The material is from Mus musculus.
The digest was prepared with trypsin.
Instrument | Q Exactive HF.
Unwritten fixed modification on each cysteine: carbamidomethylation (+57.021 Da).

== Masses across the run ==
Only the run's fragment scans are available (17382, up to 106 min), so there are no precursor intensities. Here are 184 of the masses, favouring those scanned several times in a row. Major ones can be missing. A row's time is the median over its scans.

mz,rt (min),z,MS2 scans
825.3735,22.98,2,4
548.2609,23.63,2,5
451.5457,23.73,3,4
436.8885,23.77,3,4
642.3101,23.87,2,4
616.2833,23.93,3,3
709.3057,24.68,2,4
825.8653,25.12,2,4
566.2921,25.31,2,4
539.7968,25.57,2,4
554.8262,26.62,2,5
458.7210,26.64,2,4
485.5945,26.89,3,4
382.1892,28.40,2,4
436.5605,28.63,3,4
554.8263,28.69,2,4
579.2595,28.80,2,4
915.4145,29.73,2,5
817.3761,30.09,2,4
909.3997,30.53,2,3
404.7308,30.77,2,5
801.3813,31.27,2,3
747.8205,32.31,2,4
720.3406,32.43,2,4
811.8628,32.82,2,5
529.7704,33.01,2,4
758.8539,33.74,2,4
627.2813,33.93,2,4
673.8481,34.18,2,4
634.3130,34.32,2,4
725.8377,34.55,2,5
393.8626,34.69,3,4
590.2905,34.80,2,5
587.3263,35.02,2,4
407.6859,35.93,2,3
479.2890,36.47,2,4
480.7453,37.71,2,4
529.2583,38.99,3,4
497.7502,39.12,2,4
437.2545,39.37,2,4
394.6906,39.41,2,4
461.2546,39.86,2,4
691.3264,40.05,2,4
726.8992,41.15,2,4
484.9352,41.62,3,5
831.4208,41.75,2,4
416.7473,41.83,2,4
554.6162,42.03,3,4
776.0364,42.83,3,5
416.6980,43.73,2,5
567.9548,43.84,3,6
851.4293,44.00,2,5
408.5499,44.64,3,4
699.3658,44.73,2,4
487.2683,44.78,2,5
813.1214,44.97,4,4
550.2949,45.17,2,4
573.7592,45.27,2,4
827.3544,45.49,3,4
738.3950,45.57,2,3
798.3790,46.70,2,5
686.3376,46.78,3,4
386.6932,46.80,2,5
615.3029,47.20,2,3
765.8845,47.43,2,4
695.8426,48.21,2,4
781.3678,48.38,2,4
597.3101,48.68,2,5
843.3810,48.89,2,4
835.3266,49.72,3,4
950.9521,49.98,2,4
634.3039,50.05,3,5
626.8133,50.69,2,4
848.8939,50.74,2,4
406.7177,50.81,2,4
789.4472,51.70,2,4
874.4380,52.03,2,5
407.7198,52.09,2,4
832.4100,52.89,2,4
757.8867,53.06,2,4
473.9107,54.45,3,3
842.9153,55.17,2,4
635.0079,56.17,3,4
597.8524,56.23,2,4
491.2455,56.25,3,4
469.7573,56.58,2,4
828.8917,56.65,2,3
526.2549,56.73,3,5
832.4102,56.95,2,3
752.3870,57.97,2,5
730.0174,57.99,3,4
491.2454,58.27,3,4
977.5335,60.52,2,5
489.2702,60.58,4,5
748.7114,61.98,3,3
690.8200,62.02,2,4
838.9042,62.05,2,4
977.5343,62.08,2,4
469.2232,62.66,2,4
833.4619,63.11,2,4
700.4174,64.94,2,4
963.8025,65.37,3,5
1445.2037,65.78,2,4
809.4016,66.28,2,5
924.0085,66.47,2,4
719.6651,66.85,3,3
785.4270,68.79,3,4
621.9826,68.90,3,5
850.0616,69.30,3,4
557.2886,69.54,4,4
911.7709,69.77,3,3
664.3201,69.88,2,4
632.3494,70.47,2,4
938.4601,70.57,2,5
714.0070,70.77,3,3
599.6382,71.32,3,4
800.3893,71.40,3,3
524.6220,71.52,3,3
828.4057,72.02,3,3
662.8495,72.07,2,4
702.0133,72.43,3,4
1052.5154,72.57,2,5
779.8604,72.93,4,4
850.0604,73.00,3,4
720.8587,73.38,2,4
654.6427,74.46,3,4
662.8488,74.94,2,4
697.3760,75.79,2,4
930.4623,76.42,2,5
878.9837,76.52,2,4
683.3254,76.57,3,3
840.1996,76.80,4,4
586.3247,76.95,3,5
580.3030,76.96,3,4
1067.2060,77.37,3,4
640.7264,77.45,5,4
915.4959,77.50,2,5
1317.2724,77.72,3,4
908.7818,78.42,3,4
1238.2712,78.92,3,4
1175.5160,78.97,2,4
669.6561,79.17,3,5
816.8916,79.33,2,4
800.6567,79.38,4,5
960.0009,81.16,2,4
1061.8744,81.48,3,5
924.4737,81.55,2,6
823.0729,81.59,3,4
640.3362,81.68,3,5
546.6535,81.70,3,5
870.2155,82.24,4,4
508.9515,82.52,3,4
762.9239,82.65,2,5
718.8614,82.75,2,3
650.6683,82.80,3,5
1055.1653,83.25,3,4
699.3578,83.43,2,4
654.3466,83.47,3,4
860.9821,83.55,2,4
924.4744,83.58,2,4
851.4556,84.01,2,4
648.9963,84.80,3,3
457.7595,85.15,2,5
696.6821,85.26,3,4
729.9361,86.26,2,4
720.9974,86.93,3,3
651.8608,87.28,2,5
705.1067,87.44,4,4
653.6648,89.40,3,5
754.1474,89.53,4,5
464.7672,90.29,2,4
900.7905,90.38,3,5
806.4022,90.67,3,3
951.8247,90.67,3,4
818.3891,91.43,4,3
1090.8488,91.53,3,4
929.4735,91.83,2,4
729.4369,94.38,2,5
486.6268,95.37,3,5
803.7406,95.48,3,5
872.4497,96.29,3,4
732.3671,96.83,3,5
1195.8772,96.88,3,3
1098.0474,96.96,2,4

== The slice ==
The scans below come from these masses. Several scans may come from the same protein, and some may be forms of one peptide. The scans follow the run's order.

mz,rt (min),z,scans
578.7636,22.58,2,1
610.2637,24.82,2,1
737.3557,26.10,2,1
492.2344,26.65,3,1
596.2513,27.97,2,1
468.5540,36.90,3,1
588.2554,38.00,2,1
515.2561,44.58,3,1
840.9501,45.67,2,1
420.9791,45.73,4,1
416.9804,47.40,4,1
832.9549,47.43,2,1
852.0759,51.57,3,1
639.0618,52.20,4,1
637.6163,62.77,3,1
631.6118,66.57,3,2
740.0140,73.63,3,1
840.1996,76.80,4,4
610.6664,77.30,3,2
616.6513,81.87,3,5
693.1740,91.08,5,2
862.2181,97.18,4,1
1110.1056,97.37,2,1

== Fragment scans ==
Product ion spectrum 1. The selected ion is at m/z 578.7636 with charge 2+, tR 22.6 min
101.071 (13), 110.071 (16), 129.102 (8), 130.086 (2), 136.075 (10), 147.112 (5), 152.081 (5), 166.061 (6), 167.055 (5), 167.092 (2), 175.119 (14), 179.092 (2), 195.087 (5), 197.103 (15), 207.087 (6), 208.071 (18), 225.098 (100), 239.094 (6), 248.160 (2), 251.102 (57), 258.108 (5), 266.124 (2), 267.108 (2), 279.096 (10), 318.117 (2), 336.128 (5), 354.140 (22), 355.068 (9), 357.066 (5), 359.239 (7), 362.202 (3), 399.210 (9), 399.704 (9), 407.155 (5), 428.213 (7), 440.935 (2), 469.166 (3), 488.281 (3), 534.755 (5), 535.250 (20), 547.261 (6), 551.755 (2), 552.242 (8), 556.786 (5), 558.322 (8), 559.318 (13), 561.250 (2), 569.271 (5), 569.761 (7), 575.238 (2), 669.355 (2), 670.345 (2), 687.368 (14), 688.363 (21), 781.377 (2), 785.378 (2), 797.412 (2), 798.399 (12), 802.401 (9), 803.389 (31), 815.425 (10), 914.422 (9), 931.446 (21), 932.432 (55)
Peaks accounted for: 175.119 (y1); 359.239 (y3); 488.281 (y4); 559.318 (y5); 688.363 (y6); 803.389 (y7); 932.432 (y8); 535.250 (y9++); 225.098 (b2); 354.140 (b3); 469.166 (b4); 670.345 (y6-H2O); 785.378 (y7-H2O); 914.422 (y8-H2O); 207.087 (b2-H2O); 336.128 (b3-H2O); 197.103 (a2); 569.761 (precursor-H2O++); 267.108 (internal HE); 110.071 (imm H)
Peptide matches:
1. SHEN[+0.9840]EAEALR [99%]
From: Unconventional myosin-Va (Myo5a, Q99104)

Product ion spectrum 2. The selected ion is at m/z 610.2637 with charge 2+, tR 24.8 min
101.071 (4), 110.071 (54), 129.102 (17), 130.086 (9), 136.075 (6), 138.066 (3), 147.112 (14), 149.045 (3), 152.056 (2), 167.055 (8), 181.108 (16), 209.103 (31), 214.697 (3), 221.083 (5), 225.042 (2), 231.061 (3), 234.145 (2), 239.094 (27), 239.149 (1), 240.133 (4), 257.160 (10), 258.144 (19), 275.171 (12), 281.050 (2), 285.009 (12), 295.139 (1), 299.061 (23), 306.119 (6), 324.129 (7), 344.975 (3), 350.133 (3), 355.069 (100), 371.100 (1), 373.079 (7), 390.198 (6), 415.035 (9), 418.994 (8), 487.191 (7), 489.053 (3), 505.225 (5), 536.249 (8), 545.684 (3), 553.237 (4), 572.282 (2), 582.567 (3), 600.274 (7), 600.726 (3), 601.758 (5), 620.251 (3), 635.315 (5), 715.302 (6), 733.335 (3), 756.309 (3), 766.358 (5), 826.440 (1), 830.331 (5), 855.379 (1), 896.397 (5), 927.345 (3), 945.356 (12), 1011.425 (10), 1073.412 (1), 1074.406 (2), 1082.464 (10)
Peaks accounted for: 147.112 (y1); 275.171 (y2); 390.198 (y3); 505.225 (y4); 620.251 (y5); 733.335 (y6); 896.397 (y7); 1011.425 (y8); 1082.464 (y9); 209.103 (b2); 324.129 (b3); 487.191 (b4); 600.274 (b5); 715.302 (b6); 830.331 (b7); 945.356 (b8); 1073.412 (b9); 129.102 (y1-H2O); 130.086 (y1-NH3); 257.160 (y2-H2O); 258.144 (y2-NH3); 306.119 (b3-H2O); 927.345 (b8-H2O); 181.108 (a2); 572.282 (a5); 231.061 (internal N[+0.9840]D); 350.133 (internal ADY); 101.071 (imm Q); 110.071 (imm H); 136.075 (imm Y)
Peptide matches:
1. HADYLN[+0.9840]DDQK [99%]
From: Unconventional myosin-Va (Myo5a, Q99104)

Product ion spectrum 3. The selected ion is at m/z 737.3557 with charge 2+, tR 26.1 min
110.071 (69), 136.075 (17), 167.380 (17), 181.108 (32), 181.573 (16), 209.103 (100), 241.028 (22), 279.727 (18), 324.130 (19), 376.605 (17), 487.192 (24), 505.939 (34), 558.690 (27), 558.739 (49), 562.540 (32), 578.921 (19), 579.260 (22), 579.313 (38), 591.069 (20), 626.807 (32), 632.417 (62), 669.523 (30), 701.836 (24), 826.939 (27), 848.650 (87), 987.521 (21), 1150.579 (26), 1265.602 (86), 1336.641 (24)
Relative to scan 2, this peptide measures about 254.18 Da heavier. Recurring here: scan 2's b2, b3 and b4. Shifted by that mass: that scan's y6 to 987.521 (y8 here), y7 to 1150.579 (y9 here), y8 to 1265.602 (y10 here), y9 to 1336.641 (y11 here).
Peaks accounted for: 987.521 (y8); 1150.579 (y9); 1265.602 (y10); 1336.641 (y11); 209.103 (b2); 324.130 (b3); 487.192 (b4); 181.108 (a2); 110.071 (imm H); 136.075 (imm Y)
Peptide matches:
1. HADYLNDDQKVR [90%]
From: Unconventional myosin-Va (Myo5a, Q99104)

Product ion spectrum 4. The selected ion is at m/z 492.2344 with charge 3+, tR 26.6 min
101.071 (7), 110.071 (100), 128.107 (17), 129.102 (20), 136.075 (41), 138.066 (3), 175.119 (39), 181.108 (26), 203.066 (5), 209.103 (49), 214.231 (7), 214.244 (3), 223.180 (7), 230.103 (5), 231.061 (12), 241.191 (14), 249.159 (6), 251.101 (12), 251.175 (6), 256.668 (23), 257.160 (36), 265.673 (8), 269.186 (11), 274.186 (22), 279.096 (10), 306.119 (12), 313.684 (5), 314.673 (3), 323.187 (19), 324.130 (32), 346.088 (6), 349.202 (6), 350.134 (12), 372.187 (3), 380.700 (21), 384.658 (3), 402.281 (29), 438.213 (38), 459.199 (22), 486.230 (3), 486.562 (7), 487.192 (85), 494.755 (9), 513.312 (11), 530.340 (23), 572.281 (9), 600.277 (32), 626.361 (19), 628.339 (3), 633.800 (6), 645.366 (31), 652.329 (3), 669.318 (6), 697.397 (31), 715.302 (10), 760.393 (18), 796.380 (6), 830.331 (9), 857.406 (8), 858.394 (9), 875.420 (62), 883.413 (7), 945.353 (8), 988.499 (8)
Compared with scan 3, the neutral mass is about 0.98 Da heavier. The peaks in common include scan 3's b2, b3 and b4. Moved by the same mass: scan 3's y8 to 988.499.
Peaks accounted for: 175.119 (y1); 274.186 (y2); 402.281 (y3); 530.340 (y4); 265.673 (y4++); 645.366 (y5); 323.187 (y5++); 760.393 (y6); 380.700 (y6++); 875.420 (y7); 438.213 (y7++); 988.499 (y8); 494.755 (y8++); 633.800 (y10++); 669.318 (y11++); 209.103 (b2); 324.130 (b3); 487.192 (b4); 600.277 (b5); 715.302 (b6); 830.331 (b7); 945.353 (b8); 257.160 (y2-NH3); 513.312 (y4-NH3); 628.339 (y5-NH3); 314.673 (y5-NH3++); 372.187 (y6-NH3++); 857.406 (y7-H2O); 858.394 (y7-NH3); 306.119 (b3-H2O); 181.108 (a2); 459.199 (a4); 572.281 (a5); 486.230 (precursor-H2O+++); 486.562 (precursor-NH3+++); 203.066 (internal N[+0.9840]D-CO); 231.061 (internal N[+0.9840]D); 251.101 (internal DY-CO); 279.096 (internal DY); 346.088 (internal N[+0.9840]DD); 350.134 (internal ADY); 101.071 (imm Q); 110.071 (imm H); 136.075 (imm Y)
Peptide matches:
1. HADYLN[+0.9840]DDQKVR [99%]
From: Unconventional myosin-Va (Myo5a, Q99104)

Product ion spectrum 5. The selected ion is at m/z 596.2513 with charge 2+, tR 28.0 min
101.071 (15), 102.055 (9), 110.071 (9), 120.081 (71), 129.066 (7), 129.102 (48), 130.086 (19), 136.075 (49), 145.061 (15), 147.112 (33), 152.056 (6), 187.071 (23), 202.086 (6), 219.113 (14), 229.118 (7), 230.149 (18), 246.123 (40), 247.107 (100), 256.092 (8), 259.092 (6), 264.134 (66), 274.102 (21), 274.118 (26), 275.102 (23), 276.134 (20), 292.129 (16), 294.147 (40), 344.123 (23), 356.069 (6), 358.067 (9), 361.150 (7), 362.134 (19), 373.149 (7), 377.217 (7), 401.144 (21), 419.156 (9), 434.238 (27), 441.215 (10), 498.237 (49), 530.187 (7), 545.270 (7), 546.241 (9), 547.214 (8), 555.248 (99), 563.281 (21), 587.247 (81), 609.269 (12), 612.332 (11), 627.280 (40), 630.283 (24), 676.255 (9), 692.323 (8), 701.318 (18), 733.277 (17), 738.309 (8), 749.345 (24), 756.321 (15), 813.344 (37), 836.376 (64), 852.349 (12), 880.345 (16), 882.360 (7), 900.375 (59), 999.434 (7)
Peaks accounted for: 147.112 (y1); 294.147 (y2); 441.215 (y3); 498.237 (y4); 627.280 (y5); 756.321 (y6); 813.344 (y7); 900.375 (y8); 292.129 (b2); 129.102 (y1-H2O); 130.086 (y1-NH3); 230.149 (y2-CH4SO); 377.217 (y3-CH4SO); 434.238 (y4-CH4SO); 563.281 (y5-CH4SO); 609.269 (y5-H2O); 692.323 (y6-CH4SO); 738.309 (y6-H2O); 749.345 (y7-CH4SO); 836.376 (y8-CH4SO); 882.360 (y8-H2O); 999.434 (y9-CH4SO); 274.118 (b2-H2O); 275.102 (b2-NH3); 361.150 (b3-H2O); 362.134 (b3-NH3); 419.156 (b4-NH3); 547.214 (b5-H2O); 676.255 (b6-H2O); 733.277 (b7-H2O); 880.345 (b8-H2O); 101.071 (a1); 264.134 (a2); 587.247 (precursor-H2O++); 145.061 (internal SG); 187.071 (internal GE); 256.092 (internal SGE-H2O); 259.092 (internal EE); 274.102 (internal SGE); 102.055 (imm E); 120.081 (imm F); 136.075 (imm Y)
Peptide matches:
1. QYSGEEGFM[+15.9949]K [99%]
From: Unconventional myosin-Va (Myo5a, Q99104)

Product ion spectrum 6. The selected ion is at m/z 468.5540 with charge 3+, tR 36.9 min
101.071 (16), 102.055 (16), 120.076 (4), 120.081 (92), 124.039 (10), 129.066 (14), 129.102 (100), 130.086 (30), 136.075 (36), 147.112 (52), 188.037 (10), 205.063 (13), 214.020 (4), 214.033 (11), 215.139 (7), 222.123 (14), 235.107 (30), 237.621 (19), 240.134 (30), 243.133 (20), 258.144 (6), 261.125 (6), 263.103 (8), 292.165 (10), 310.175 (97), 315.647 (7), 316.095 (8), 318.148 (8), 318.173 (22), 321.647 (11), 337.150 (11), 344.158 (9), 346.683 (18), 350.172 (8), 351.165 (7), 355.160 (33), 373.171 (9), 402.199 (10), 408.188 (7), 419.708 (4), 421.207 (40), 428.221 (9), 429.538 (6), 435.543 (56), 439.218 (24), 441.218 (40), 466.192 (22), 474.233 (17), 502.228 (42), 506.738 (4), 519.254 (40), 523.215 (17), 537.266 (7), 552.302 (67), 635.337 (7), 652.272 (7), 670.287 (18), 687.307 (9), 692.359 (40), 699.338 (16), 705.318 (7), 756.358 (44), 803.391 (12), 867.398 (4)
Peaks accounted for: 147.112 (y1); 310.175 (y2); 439.218 (y3); 552.302 (y4); 699.338 (y5); 350.172 (y5++); 756.358 (y6); 258.144 (b2); 373.171 (b3); 705.318 (b6); 129.102 (y1-H2O); 130.086 (y1-NH3); 292.165 (y2-H2O); 421.207 (y3-H2O); 635.337 (y5-CH4SO); 318.173 (y5-CH4SO++); 692.359 (y6-CH4SO); 867.398 (y7-NH3); 240.134 (b2-H2O); 355.160 (b3-H2O); 502.228 (b4-H2O); 315.647 (b5-H2O++); 687.307 (b6-H2O); 344.158 (b6-H2O++); 102.055 (a1); 205.063 (internal GM[+15.9949]); 215.139 (internal LE-CO); 235.107 (internal DF-CO); 243.133 (internal LE); 261.125 (internal M[+15.9949]L); 263.103 (internal DF); 318.148 (internal GM[+15.9949]L); 519.254 (internal KDFQ); 101.071 (imm Q); 120.081 (imm F); 136.075 (imm Y)
Peptide matches:
1. EKDFQGM[+15.9949]LEYK [99%]
From: Unconventional myosin-Va (Myo5a, Q99104)

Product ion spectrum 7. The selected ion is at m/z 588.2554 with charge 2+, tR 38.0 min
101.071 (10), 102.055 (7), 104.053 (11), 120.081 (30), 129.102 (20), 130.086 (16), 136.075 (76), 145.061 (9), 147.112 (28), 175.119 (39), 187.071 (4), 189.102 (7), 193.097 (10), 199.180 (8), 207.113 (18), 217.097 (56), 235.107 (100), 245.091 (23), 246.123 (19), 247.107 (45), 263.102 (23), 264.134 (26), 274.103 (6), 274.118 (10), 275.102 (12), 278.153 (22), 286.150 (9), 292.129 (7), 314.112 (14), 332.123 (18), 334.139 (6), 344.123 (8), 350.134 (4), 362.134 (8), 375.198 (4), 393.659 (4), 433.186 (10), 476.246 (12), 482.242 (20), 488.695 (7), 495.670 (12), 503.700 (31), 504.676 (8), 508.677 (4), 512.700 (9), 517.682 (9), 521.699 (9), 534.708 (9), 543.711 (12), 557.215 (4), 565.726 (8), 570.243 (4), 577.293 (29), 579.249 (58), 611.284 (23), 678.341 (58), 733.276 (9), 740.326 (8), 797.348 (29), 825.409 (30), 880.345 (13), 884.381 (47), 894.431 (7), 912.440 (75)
Relative to scan 5, the neutral mass is about 15.99 Da lighter. Recurring here: scan 5's b2 and y1. Shifted by that mass: scan 5's y2 to 278.153, y4 to 482.242, y5 to 611.284, y6 to 740.326, y7 to 797.348.
Peaks accounted for: 147.112 (y1); 278.153 (y2); 482.242 (y4); 611.284 (y5); 740.326 (y6); 797.348 (y7); 884.381 (y8); 292.129 (b2); 129.102 (y1-H2O); 130.086 (y1-NH3); 274.118 (b2-H2O); 275.102 (b2-NH3); 362.134 (b3-NH3); 733.276 (b7-H2O); 880.345 (b8-H2O); 101.071 (a1); 264.134 (a2); 579.249 (precursor-H2O++); 274.103 (internal SGE); 334.139 (internal EGF); 102.055 (imm E); 104.053 (imm M); 120.081 (imm F); 136.075 (imm Y)
Peptide matches:
1. QYSGEEGFMK [99%]
From: Unconventional myosin-Va (Myo5a, Q99104)

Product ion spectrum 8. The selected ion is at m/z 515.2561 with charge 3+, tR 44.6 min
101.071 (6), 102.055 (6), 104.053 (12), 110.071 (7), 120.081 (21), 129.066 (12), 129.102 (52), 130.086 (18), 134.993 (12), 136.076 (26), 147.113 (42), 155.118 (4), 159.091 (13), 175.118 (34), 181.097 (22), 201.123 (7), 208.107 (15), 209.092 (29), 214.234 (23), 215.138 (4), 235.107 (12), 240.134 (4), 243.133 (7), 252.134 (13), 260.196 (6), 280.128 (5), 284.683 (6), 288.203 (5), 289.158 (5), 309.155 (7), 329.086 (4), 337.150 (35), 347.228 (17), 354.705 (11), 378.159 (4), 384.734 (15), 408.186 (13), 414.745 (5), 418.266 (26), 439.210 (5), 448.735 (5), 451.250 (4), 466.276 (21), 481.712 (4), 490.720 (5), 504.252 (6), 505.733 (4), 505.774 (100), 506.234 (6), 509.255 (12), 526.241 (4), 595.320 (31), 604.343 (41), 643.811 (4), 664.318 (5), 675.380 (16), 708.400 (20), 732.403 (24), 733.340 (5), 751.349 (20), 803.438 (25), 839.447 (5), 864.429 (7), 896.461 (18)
Peaks accounted for: 175.118 (y1); 466.276 (y3); 595.320 (y4); 708.400 (y5); 354.705 (y5++); 839.447 (y6); 896.461 (y7); 448.735 (y7++); 643.811 (y10++); 289.158 (y4-H2O++); 504.252 (y8-NH3++); 240.134 (b2-H2O); 102.055 (a1); 509.255 (precursor-H2O+++); 101.071 (imm Q); 104.053 (imm M); 120.081 (imm F); 136.076 (imm Y)
Peptide matches:
1. EKDFQGMLEYKR [98%]
From: Unconventional myosin-Va (Myo5a, Q99104)
Likely interfering peptide: QPAGAWASIK (2+, m/z 514.78): 147.113 (y1); 260.196 (y2); 347.228 (y3); 418.266 (y4); 604.343 (y5); 675.380 (y6); 732.403 (y7); 803.438 (y8)

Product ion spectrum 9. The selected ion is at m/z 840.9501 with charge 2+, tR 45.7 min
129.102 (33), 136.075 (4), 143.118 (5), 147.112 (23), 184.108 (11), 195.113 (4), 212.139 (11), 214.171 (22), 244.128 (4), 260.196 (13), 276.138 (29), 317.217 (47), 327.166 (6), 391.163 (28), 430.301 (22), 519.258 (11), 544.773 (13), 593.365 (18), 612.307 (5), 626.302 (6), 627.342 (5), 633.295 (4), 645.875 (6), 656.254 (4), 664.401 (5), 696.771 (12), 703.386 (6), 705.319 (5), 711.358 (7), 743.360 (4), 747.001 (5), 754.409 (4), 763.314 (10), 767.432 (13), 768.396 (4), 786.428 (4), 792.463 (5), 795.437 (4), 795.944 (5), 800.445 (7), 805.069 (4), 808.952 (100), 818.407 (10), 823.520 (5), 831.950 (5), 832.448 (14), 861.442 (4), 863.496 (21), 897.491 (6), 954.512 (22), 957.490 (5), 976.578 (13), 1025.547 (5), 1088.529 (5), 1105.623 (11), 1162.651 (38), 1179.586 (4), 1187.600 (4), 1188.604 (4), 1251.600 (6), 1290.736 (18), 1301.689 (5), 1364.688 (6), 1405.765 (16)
Peaks accounted for: 147.112 (y1); 260.196 (y2); 317.217 (y3); 430.301 (y4); 593.365 (y5); 664.401 (y6); 792.463 (y7); 863.496 (y8); 976.578 (y9); 1105.623 (y10); 1162.651 (y11); 1290.736 (y12); 645.875 (y12++); 1405.765 (y13); 703.386 (y13++); 767.432 (y14++); 276.138 (b2); 391.163 (b3); 519.258 (b4); 705.319 (b6); 818.407 (b7); 1088.529 (b10); 544.773 (b10++); 1251.600 (b11); 626.302 (b11++); 1364.688 (b12); 711.358 (b13++); 129.102 (y1-H2O); 212.139 (b2-CH4SO); 327.166 (b3-CH4SO); 754.409 (b7-CH4SO); 1187.600 (b11-CH4SO); 808.952 (precursor-CH4SO++); 831.950 (precursor-H2O++); 244.128 (internal KD); 136.075 (imm Y); 1188.604 (b11-CH4SO iso1)
Peptide matches:
1. M[+15.9949]KDKGEIAQAYIGLK [99%]
From: Unconventional myosin-Va (Myo5a, Q99104)

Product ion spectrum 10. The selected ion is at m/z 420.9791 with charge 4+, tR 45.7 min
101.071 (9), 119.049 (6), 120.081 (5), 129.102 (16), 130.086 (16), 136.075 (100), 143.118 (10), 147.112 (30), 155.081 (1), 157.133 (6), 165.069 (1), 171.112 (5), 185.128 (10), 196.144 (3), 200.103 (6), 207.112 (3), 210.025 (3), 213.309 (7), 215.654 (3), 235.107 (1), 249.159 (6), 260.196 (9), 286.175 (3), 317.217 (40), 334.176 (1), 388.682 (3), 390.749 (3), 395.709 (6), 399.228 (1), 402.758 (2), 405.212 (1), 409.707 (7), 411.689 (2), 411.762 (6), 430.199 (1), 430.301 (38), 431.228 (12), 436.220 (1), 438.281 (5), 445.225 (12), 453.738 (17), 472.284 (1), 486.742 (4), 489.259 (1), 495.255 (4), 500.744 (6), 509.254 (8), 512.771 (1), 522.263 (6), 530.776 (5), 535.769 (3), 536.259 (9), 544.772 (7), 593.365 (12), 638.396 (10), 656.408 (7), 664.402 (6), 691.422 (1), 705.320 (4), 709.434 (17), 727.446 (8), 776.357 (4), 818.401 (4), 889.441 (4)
The same neutral mass as scan 9, in a different charge state and at about the same time. The peaks in common include scan 9's b7, b10++, y1, y2, y3, y4, y5 and y6.
Peaks accounted for: 147.112 (y1); 260.196 (y2); 317.217 (y3); 430.301 (y4); 215.654 (y4++); 593.365 (y5); 664.402 (y6); 705.320 (b6); 818.401 (b7); 409.707 (b7++); 889.441 (b8); 445.225 (b8++); 509.254 (b9++); 544.772 (b10++); 129.102 (y1-H2O); 130.086 (y1-NH3); 436.220 (b8-H2O++); 500.744 (b9-NH3++); 535.769 (b10-H2O++); 536.259 (b10-NH3++); 143.118 (internal IG-CO); 157.133 (internal IA-CO); 171.112 (internal IG); 185.128 (internal IA); 200.103 (internal AQ); 207.112 (internal AY-CO); 235.107 (internal AY); 334.176 (internal YIG); 405.212 (internal AYIG); 101.071 (imm Q); 136.075 (imm Y)
Peptide matches:
1. M[+15.9949]KDKGEIAQAYIGLK [99%]
From: Unconventional myosin-Va (Myo5a, Q99104)

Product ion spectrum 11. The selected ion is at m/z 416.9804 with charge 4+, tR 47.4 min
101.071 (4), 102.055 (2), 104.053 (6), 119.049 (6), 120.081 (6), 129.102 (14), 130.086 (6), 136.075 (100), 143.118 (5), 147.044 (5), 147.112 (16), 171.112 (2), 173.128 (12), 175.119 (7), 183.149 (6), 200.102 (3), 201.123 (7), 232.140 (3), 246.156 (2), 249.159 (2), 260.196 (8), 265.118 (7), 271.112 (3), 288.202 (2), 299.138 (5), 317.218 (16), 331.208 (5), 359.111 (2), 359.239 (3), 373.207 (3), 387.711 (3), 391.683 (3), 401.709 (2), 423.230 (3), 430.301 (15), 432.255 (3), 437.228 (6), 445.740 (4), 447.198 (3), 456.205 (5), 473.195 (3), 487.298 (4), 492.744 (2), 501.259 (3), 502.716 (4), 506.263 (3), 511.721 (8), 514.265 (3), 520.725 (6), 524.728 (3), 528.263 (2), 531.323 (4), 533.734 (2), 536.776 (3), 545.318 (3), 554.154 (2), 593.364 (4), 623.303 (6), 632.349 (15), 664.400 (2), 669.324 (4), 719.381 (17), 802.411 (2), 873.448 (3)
Against scan 9, this peptide measures about 15.99 Da lighter. Recurring here: scan 9's y1, y2, y3, y4, y5 and y6. Shifted by that mass, divided by the ion's charge: scan 9's b7 to 802.411, b10++ to 536.776.
Peaks accounted for: 147.112 (y1); 260.196 (y2); 317.218 (y3); 430.301 (y4); 593.364 (y5); 664.400 (y6); 432.255 (y8++); 802.411 (b7); 401.709 (b7++); 873.448 (b8); 437.228 (b8++); 501.259 (b9++); 536.776 (b10++); 129.102 (y1-H2O); 130.086 (y1-NH3); 492.744 (b9-NH3++); 528.263 (b10-NH3++); 143.118 (internal IG-CO); 171.112 (internal IG); 200.102 (internal AQ); 101.071 (imm Q); 102.055 (imm E); 104.053 (imm M); 136.075 (imm Y)
Peptide matches:
1. MKDKGEIAQAYIGLK [99%]
From: Unconventional myosin-Va (Myo5a, Q99104)

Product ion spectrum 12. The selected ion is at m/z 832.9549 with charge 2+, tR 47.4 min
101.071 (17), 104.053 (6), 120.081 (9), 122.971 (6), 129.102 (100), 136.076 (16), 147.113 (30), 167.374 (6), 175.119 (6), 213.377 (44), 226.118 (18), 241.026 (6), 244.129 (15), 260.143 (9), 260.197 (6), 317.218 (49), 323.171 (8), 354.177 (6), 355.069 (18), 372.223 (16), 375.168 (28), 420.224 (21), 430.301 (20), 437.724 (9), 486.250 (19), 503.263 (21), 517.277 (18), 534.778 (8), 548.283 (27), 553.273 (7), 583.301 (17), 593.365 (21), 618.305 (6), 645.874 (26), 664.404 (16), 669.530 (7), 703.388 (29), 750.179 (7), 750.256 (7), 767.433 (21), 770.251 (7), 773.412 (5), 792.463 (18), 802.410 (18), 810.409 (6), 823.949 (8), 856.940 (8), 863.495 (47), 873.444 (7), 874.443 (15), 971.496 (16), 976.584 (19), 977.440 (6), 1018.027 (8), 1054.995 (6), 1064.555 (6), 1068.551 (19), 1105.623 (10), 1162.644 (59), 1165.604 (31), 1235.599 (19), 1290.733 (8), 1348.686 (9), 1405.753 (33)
The same neutral mass as scan 11, in a different charge state and at about the same time. The peaks in common include that scan's b7, b8, y1, y2, y3, y4, y5 and y6.
Peaks accounted for: 147.113 (y1); 260.197 (y2); 317.218 (y3); 430.301 (y4); 593.365 (y5); 664.404 (y6); 792.463 (y7); 863.495 (y8); 976.584 (y9); 1105.623 (y10); 1162.644 (y11); 1290.733 (y12); 645.874 (y12++); 1405.753 (y13); 703.388 (y13++); 767.433 (y14++); 260.143 (b2); 375.168 (b3); 503.263 (b4); 802.410 (b7); 873.444 (b8); 1235.599 (b11); 618.305 (b11++); 1348.686 (b12); 129.102 (y1-H2O); 823.949 (precursor-H2O++); 244.129 (internal KD); 372.223 (internal KDK); 101.071 (imm Q); 104.053 (imm M); 136.076 (imm Y)
Peptide matches:
1. MKDKGEIAQAYIGLK [99%]
From: Unconventional myosin-Va (Myo5a, Q99104)
Likely interfering peptide: APQQQPPPQQPPPPQPPPQQPPPPPSYSPAR (4+, m/z 832.92): 175.119 (y1); 553.273 (b5); 874.443 (y8); 971.496 (y9); 1068.551 (y10); 1165.604 (y11)

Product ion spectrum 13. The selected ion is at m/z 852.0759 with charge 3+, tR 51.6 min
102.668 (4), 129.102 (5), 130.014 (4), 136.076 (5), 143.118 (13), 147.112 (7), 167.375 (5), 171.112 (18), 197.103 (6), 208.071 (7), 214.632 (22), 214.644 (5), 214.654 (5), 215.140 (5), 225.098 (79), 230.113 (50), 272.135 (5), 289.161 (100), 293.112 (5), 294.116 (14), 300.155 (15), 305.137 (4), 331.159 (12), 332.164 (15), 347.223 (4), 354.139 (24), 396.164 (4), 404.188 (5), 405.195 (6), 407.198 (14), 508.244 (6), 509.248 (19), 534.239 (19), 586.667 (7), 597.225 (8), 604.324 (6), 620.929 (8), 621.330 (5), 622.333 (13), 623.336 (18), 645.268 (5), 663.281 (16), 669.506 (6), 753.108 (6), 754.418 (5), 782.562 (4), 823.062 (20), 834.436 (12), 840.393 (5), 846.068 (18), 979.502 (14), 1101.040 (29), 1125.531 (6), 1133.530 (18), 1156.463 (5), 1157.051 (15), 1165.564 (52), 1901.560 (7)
Peaks accounted for: 289.161 (y2); 404.188 (y3); 979.502 (y17++); 1101.040 (y19++); 1165.564 (y20++); 823.062 (y21+++); 225.098 (b2); 354.139 (b3); 597.225 (b5); 1133.530 (b20++); 272.135 (y2-NH3); 1157.051 (y20-NH3++); 197.103 (a2); 846.068 (precursor-H2O+++); 300.155 (internal GEI)
Peptide matches:
1. SHENEAEALRGEIQSLKEEN[+0.9840]NR [60%]
From: Unconventional myosin-Va (Myo5a, Q99104), if the peptide is right

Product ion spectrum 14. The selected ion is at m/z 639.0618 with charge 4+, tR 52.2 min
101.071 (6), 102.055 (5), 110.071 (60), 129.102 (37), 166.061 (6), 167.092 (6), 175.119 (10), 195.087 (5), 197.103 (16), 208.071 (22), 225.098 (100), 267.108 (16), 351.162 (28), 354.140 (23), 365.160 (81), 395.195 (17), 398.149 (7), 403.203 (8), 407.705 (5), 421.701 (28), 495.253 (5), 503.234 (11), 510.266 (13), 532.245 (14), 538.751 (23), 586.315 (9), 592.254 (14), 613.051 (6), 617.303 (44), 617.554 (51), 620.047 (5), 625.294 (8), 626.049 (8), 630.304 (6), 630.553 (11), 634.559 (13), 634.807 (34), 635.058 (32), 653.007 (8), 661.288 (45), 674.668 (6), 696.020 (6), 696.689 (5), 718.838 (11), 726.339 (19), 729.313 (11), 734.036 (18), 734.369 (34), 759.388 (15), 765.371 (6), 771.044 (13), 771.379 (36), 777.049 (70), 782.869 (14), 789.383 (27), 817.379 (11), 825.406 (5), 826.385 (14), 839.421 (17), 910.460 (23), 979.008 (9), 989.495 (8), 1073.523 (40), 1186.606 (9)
Compared with scan 1, this peptide measures about 1396.71 Da heavier. The peaks in common include scan 1's b2, b3 and y1.
Peaks accounted for: 175.119 (y1); 403.203 (y3); 532.245 (y4); 661.288 (y5); 789.383 (y6); 395.195 (y6++); 989.495 (y8); 495.253 (y8++); 586.315 (y15+++); 979.008 (y17++); 653.007 (y17+++); 696.020 (y18+++); 734.036 (y19+++); 777.049 (y20+++); 617.303 (y21++++); 225.098 (b2); 354.140 (b3); 718.838 (b13++); 782.869 (b14++); 826.385 (b15++); 674.668 (b18+++); 771.379 (y6-H2O); 817.379 (b15-H2O++); 197.103 (a2); 634.559 (precursor-H2O++++); 634.807 (precursor-NH3++++); 101.071 (imm Q); 102.055 (imm E); 110.071 (imm H); 617.554 (y21++++ iso1); 635.058 (precursor-NH3++++ iso1); 734.369 (y19+++ iso1)
Peptide matches:
1. SHENEAEALRGEIQSLKEENNR [99%]
From: Unconventional myosin-Va (Myo5a, Q99104)
Likely interfering peptide: HEMPPHIYAITDTAYR (3+, m/z 638.98): 267.108 (b2); 398.149 (b3); 510.266 (y4); 592.254 (b5); 625.294 (y5); 726.339 (y6); 729.313 (b6); 839.421 (y7); 910.460 (y8); 1073.523 (y9); 1186.606 (y10)

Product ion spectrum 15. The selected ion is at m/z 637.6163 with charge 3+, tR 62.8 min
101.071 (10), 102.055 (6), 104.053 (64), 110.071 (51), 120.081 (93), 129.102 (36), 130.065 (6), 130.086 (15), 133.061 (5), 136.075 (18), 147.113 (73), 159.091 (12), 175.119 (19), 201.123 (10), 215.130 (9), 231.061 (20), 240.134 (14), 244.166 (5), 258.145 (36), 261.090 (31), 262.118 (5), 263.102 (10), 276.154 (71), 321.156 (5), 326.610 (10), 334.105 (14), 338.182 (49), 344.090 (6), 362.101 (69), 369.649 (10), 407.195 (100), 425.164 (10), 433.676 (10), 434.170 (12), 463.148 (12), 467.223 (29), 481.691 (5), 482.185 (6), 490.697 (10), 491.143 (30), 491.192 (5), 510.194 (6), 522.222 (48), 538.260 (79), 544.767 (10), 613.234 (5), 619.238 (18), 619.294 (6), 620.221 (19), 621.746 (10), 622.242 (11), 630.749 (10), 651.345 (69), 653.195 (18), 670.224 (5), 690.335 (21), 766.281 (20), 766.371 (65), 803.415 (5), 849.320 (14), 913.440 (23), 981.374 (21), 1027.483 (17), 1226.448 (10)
Peaks accounted for: 175.119 (y1); 338.182 (y2); 467.223 (y3); 538.260 (y4); 651.345 (y5); 766.371 (y6); 913.440 (y7); 1027.483 (y8); 510.194 (b4); 670.224 (b5); 630.749 (b10++); 321.156 (y2-NH3); 653.195 (b5-NH3); 326.610 (b5-H2O++); 766.281 (b6-NH3); 433.676 (b7-H2O++); 434.170 (b7-NH3++); 981.374 (b8-NH3); 490.697 (b8-H2O++); 491.192 (b8-NH3++); 621.746 (b10-H2O++); 622.242 (b10-NH3++); 101.071 (a1); 262.118 (internal NF); 263.102 (internal FD); 102.055 (imm E); 110.071 (imm H); 120.081 (imm F); 136.075 (imm Y)
Peptide matches:
1. QN[+0.9840]EHCLTNFDLAEYR [95%]
From: Unconventional myosin-Va (Myo5a, Q99104)

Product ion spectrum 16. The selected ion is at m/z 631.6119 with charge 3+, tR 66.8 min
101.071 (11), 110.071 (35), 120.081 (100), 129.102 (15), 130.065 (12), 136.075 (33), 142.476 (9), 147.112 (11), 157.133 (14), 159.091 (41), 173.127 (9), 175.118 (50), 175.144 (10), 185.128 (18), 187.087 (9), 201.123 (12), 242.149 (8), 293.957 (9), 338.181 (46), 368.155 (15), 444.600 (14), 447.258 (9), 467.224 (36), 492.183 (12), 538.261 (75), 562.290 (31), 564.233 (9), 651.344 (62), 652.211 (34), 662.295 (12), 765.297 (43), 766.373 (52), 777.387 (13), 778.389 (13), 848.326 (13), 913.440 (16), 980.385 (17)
Compared with scan 15, this peptide measures about 18.01 Da lighter. Recurring here: scan 15's y1, y2, y3, y4, y5, y6 and y7. Shifted by that mass: scan 15's b4 to 492.183, b5 to 652.211.
Peaks accounted for: 175.118 (y1); 338.181 (y2); 467.224 (y3); 538.261 (y4); 651.344 (y5); 766.373 (y6); 913.440 (y7); 492.183 (b4); 652.211 (b5); 765.297 (b6); 980.385 (b8); 564.233 (b9++); 848.326 (b7-H2O); 157.133 (internal LA-CO); 185.128 (internal LA); 101.071 (imm Q); 110.071 (imm H); 120.081 (imm F); 136.075 (imm Y)
Peptide matches:
1. [-17.0265]-QNEHCLTNFDLAEYR [99%]
From: Unconventional myosin-Va (Myo5a, Q99104)

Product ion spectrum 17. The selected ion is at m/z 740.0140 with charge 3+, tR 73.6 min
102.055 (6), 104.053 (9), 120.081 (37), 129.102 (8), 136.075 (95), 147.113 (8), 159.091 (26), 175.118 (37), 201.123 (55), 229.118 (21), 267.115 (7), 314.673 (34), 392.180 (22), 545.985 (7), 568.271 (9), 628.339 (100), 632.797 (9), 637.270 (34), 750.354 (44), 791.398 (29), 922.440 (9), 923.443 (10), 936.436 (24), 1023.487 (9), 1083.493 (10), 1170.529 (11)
Peaks accounted for: 175.118 (y1); 637.270 (y5); 750.354 (y6); 936.436 (y7); 1083.493 (y8); 1170.529 (y9); 568.271 (b10++); 632.797 (b11-H2O++); 201.123 (internal TV); 102.055 (imm E); 120.081 (imm F); 159.091 (imm W)
Peptide matches:
1. KRGDDFETVSFWLSNTCR [90%]
From: Unconventional myosin-Va (Myo5a, Q99104)

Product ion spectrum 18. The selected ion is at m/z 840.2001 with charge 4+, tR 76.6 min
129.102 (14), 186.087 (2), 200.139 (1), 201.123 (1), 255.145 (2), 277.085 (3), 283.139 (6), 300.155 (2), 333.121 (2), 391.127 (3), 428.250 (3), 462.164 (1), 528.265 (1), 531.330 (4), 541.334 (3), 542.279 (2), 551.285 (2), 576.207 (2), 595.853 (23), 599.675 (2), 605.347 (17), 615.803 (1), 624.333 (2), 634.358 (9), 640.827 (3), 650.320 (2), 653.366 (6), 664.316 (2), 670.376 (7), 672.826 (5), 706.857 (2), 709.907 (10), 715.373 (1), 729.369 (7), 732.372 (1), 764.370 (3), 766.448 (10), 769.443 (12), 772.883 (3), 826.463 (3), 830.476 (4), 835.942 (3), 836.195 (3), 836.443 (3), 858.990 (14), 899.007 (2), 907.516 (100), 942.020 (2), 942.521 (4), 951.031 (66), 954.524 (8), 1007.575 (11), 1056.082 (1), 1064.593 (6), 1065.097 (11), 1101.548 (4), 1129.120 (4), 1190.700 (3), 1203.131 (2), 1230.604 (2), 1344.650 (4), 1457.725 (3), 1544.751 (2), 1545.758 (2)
Peaks accounted for: 531.330 (y9++); 1190.700 (y10); 595.853 (y10++); 653.366 (y11++); 709.907 (y12++); 766.448 (y13++); 830.476 (y14++); 858.990 (y15++); 907.516 (y16++); 605.347 (y16+++); 951.031 (y17++); 634.358 (y17+++); 1007.575 (y18++); 1064.593 (y19++); 1129.120 (y20++); 428.250 (b4); 541.334 (b5); 670.376 (b6); 769.443 (b7); 826.463 (b8); 954.524 (b9); 1101.548 (b10); 551.285 (b10++); 1230.604 (b11); 615.803 (b11++); 1344.650 (b12); 672.826 (b12++); 1457.725 (b13); 729.369 (b13++); 1544.751 (b14); 772.883 (b14++); 255.145 (y2-NH3); 899.007 (y16-NH3++); 942.020 (y17-H2O++); 942.521 (y17-NH3++); 1056.082 (y19-NH3++); 542.279 (b10-H2O++); 664.316 (b12-NH3++); 764.370 (b14-NH3++); 835.942 (precursor-NH3++++); 186.087 (internal GQ); 201.123 (internal IS); 277.085 (internal M[+15.9949]E); 283.139 (internal PGQ); 300.155 (internal IGE); 333.121 (internal GQM[+15.9949]); 391.127 (internal M[+15.9949]EN); 462.164 (internal GQM[+15.9949]E); 624.333 (internal PGQIID); 836.195 (precursor-NH3++++ iso1); 836.443 (precursor-NH3++++ iso2); 1065.097 (y19++ iso1); 1545.758 (b14 iso1)
Peptide matches:
1. KIGELEVGQM[+15.9949]ENISPGQIIDEPIRPVNIPR [99%]
From: Unconventional myosin-Va (Myo5a, Q99104)

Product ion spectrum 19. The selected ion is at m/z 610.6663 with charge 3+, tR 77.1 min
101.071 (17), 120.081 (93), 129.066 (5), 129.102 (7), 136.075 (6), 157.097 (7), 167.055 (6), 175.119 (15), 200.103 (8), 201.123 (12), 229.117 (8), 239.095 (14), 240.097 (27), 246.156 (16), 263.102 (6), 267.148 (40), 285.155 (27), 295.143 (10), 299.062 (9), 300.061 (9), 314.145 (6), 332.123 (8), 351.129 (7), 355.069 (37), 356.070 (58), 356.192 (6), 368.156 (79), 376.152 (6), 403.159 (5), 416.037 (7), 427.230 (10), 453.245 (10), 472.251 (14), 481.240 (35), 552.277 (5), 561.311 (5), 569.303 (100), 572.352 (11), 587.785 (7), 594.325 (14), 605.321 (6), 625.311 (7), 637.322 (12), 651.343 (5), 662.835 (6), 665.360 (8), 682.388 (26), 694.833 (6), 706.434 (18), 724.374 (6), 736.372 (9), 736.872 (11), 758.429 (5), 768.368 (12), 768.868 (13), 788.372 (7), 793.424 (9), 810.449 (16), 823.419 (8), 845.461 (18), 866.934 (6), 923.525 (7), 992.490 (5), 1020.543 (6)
Peaks accounted for: 175.119 (y1); 246.156 (y2); 472.251 (y4); 569.303 (y5); 285.155 (y5++); 682.388 (y6); 810.449 (y7); 923.525 (y8); 240.097 (b2); 368.156 (b3); 481.240 (b4); 594.325 (b5); 665.360 (b6); 793.424 (b7); 1020.543 (b9); 552.277 (y5-NH3); 351.129 (b3-NH3); 453.245 (a4); 200.103 (internal AQ); 314.145 (internal AQN); 356.192 (internal QNL); 427.230 (internal LAQN); 101.071 (imm Q)
Peptide matches:
1. [-17.0265]-QQQLLAQNLQLPPEAR [99%]
From: Unconventional myosin-Va (Myo5a, Q99104)

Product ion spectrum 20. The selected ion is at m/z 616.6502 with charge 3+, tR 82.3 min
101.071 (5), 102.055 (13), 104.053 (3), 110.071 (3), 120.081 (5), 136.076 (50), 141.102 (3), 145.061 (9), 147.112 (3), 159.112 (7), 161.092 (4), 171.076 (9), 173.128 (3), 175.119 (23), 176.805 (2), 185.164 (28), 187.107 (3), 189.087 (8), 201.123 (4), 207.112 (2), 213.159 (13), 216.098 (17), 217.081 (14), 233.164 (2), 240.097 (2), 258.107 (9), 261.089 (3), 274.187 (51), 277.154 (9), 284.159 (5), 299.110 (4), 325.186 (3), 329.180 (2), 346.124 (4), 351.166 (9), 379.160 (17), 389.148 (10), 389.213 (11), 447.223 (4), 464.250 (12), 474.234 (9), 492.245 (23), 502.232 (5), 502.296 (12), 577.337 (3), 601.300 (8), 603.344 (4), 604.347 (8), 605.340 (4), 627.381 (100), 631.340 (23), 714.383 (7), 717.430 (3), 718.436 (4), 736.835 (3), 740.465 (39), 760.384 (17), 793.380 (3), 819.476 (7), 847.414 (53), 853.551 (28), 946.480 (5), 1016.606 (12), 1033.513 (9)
Peaks accounted for: 175.119 (y1); 274.187 (y2); 389.213 (y3); 502.296 (y4); 631.340 (y5); 760.384 (y6); 847.414 (y7); 946.480 (y8); 1033.513 (y9); 213.159 (b2); 601.300 (b5); 714.383 (b6); 185.164 (a2); 346.124 (internal SEE); 389.148 (internal MEQ); 502.232 (internal LMEQ); 101.071 (imm Q); 102.055 (imm E); 104.053 (imm M)
Peptide matches:
1. VLMEQLTSVSEELDVR [99%]
From: Unconventional myosin-Va (Myo5a, Q99104)

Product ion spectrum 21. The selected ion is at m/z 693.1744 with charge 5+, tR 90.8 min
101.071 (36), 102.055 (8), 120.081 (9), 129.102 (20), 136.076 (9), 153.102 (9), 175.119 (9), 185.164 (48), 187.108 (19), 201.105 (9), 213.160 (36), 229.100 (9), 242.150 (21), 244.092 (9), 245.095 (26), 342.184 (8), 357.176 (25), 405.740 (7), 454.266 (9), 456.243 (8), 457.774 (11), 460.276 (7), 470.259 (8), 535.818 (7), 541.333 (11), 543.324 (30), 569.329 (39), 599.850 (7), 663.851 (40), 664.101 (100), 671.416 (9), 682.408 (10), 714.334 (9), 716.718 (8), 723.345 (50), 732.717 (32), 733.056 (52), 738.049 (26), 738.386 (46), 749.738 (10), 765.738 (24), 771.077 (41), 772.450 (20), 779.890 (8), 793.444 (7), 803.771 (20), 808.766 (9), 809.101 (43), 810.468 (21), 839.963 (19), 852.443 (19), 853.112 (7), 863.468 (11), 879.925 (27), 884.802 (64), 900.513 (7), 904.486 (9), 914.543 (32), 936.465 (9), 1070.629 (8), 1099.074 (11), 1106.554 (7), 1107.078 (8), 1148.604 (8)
Peaks accounted for: 175.119 (y1); 543.324 (y5); 671.416 (y6); 914.543 (y9); 457.774 (y9++); 1070.629 (y11); 535.818 (y11++); 599.850 (y12++); 839.963 (y16++); 904.486 (y17++); 738.049 (y21+++); 771.077 (y22+++); 808.766 (y23+++); 852.443 (y24+++); 884.802 (y25+++); 213.160 (b2); 456.243 (b4); 569.329 (b5); 682.408 (b6); 810.468 (b7); 405.740 (y8-NH3++); 793.444 (b7-NH3); 185.164 (a2); 541.333 (a5); 342.184 (internal PMI); 357.176 (internal LEN); 470.259 (internal LENI); 101.071 (imm Q); 102.055 (imm E); 738.386 (y21+++ iso1)
Peptide matches:
1. VLENILQPMIVSGM[+15.9949]LEHETIQGVSGVKPTGLR [70%]
2. VLENILQPM[+15.9949]IVSGMLEHETIQGVSGVKPTGLR [25%]
The site of the modification is ambiguous.
From: Unconventional myosin-Va (Myo5a, Q99104)

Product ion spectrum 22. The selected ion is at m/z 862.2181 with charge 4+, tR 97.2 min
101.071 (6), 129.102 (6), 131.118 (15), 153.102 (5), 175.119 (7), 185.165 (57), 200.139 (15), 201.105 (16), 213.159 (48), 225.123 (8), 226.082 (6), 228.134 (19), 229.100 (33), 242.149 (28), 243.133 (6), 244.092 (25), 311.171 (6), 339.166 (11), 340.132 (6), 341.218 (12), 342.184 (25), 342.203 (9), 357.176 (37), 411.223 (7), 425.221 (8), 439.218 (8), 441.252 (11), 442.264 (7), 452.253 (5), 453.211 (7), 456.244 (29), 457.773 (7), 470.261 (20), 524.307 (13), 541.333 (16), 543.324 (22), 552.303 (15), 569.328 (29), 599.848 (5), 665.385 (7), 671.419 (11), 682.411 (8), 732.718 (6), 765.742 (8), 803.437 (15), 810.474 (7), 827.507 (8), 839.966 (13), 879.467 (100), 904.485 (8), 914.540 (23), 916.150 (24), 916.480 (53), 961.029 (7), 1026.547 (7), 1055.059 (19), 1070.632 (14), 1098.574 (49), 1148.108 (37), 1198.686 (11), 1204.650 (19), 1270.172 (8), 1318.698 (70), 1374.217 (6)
Peaks accounted for: 175.119 (y1); 543.324 (y5); 671.419 (y6); 827.507 (y8); 914.540 (y9); 457.773 (y9++); 1070.632 (y11); 1198.686 (y12); 599.848 (y12++); 839.966 (y16++); 904.485 (y17++); 961.029 (y18++); 1026.547 (y19++); 1055.059 (y20++); 1098.574 (y21++); 732.718 (y21+++); 1148.108 (y22++); 765.742 (y22+++); 1204.650 (y23++); 803.437 (y23+++); 1270.172 (y24++); 1318.698 (y25++); 879.467 (y25+++); 213.159 (b2); 342.203 (b3); 456.244 (b4); 569.328 (b5); 682.411 (b6); 810.474 (b7); 1374.217 (y26-NH3++); 439.218 (b4-NH3); 552.303 (b5-NH3); 665.385 (b6-NH3); 185.165 (a2); 541.333 (a5); 200.139 (internal NI-CO); 201.105 (internal PM-CO); 225.123 (internal LE-H2O); 226.082 (internal EN-H2O); 228.134 (internal NI); 229.100 (internal PM); 242.149 (internal LQ); 243.133 (internal LE); 244.092 (internal EN); 339.166 (internal LEN-H2O); 341.218 (internal NIL); 342.184 (internal PMI); 357.176 (internal LEN); 441.252 (internal PMIV); 470.261 (internal LENI); 101.071 (imm Q)
Peptide matches:
1. VLENILQPMIVSGMLEHETIQGVSGVKPTGLR [99%]
From: Unconventional myosin-Va (Myo5a, Q99104)

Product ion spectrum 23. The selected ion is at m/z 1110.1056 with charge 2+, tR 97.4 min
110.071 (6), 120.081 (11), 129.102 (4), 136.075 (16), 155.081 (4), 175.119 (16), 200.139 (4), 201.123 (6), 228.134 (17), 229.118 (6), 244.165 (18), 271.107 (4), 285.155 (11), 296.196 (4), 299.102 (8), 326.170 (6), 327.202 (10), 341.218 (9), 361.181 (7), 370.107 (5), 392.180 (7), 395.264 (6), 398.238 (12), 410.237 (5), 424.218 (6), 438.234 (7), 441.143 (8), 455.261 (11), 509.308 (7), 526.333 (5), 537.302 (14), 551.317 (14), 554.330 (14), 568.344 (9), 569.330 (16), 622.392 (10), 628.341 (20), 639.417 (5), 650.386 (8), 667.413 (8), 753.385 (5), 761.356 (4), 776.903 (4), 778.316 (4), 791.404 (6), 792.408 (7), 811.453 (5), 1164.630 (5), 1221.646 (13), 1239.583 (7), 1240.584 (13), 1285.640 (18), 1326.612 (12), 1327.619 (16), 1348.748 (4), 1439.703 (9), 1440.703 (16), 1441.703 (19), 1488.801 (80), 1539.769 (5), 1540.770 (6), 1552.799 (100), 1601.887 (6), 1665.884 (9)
Peaks accounted for: 175.119 (y1); 1285.640 (y10); 1552.799 (y13); 776.903 (y13++); 1665.884 (y14); 228.134 (b3); 327.202 (b4); 554.330 (b6); 667.413 (b7); 1221.646 (y10-CH4SO); 1488.801 (y13-CH4SO); 1601.887 (y14-CH4SO); 424.218 (b5-NH3); 537.302 (b6-NH3); 650.386 (b7-NH3); 129.102 (a2); 200.139 (a3); 526.333 (a6); 639.417 (a7); 285.155 (internal AVN); 341.218 (internal NLI); 398.238 (internal AVNL); 120.081 (imm F); 136.075 (imm Y)
Peptide matches:
1. GVAVNLIPGLPAYILFM[+15.9949]CVR [90%]
From: Unconventional myosin-Va (Myo5a, Q99104)

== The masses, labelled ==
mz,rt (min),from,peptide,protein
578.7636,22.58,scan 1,SHEN[+0.9840]EAEALR,Myo5a
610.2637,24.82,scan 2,HADYLN[+0.9840]DDQK,Myo5a
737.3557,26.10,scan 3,HADYLNDDQKVR,Myo5a
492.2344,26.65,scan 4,HADYLN[+0.9840]DDQKVR,Myo5a
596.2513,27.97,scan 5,QYSGEEGFM[+15.9949]K,Myo5a
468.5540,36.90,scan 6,EKDFQGM[+15.9949]LEYK,Myo5a
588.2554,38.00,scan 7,QYSGEEGFMK,Myo5a
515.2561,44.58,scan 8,EKDFQGMLEYKR,Myo5a
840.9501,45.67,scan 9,M[+15.9949]KDKGEIAQAYIGLK,Myo5a
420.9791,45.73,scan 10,M[+15.9949]KDKGEIAQAYIGLK,Myo5a
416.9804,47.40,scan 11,MKDKGEIAQAYIGLK,Myo5a
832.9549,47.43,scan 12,MKDKGEIAQAYIGLK,Myo5a
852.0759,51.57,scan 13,SHENEAEALRGEIQSLKEEN[+0.9840]NR (uncertain),"Myo5a, if the peptide is right"
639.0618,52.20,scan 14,SHENEAEALRGEIQSLKEENNR,Myo5a
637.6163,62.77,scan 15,QN[+0.9840]EHCLTNFDLAEYR,Myo5a
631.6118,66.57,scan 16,[-17.0265]-QNEHCLTNFDLAEYR,Myo5a
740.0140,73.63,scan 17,KRGDDFETVSFWLSNTCR,Myo5a
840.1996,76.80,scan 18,KIGELEVGQM[+15.9949]ENISPGQIIDEPIRPVNIPR,Myo5a
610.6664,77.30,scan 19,[-17.0265]-QQQLLAQNLQLPPEAR,Myo5a
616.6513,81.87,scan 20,VLMEQLTSVSEELDVR,Myo5a
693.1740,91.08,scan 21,VLENILQPMIVSGM[+15.9949]LEHETIQGVSGVKPTGLR (site uncertain),Myo5a
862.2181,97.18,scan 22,VLENILQPMIVSGMLEHETIQGVSGVKPTGLR,Myo5a
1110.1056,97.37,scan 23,GVAVNLIPGLPAYILFM[+15.9949]CVR,Myo5a

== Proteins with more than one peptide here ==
- Scans 1, 2, 3, 4, 5, 6, 7, 8, 9, 10, 11, 12, 14, 15, 16, 17, 18, 19, 20, 21, 22 and 23: 15 peptides of Unconventional myosin-Va (Myo5a, Q99104). These scans cover residues 1247-1262, 1302-1316, 1332-1369, 1437-1466, 1468-1479, 1497-1528, 1544-1561, 1568-1577, 1583-1597 and 1614-1645 of its 1853 residues. Scan 13 may belong here too.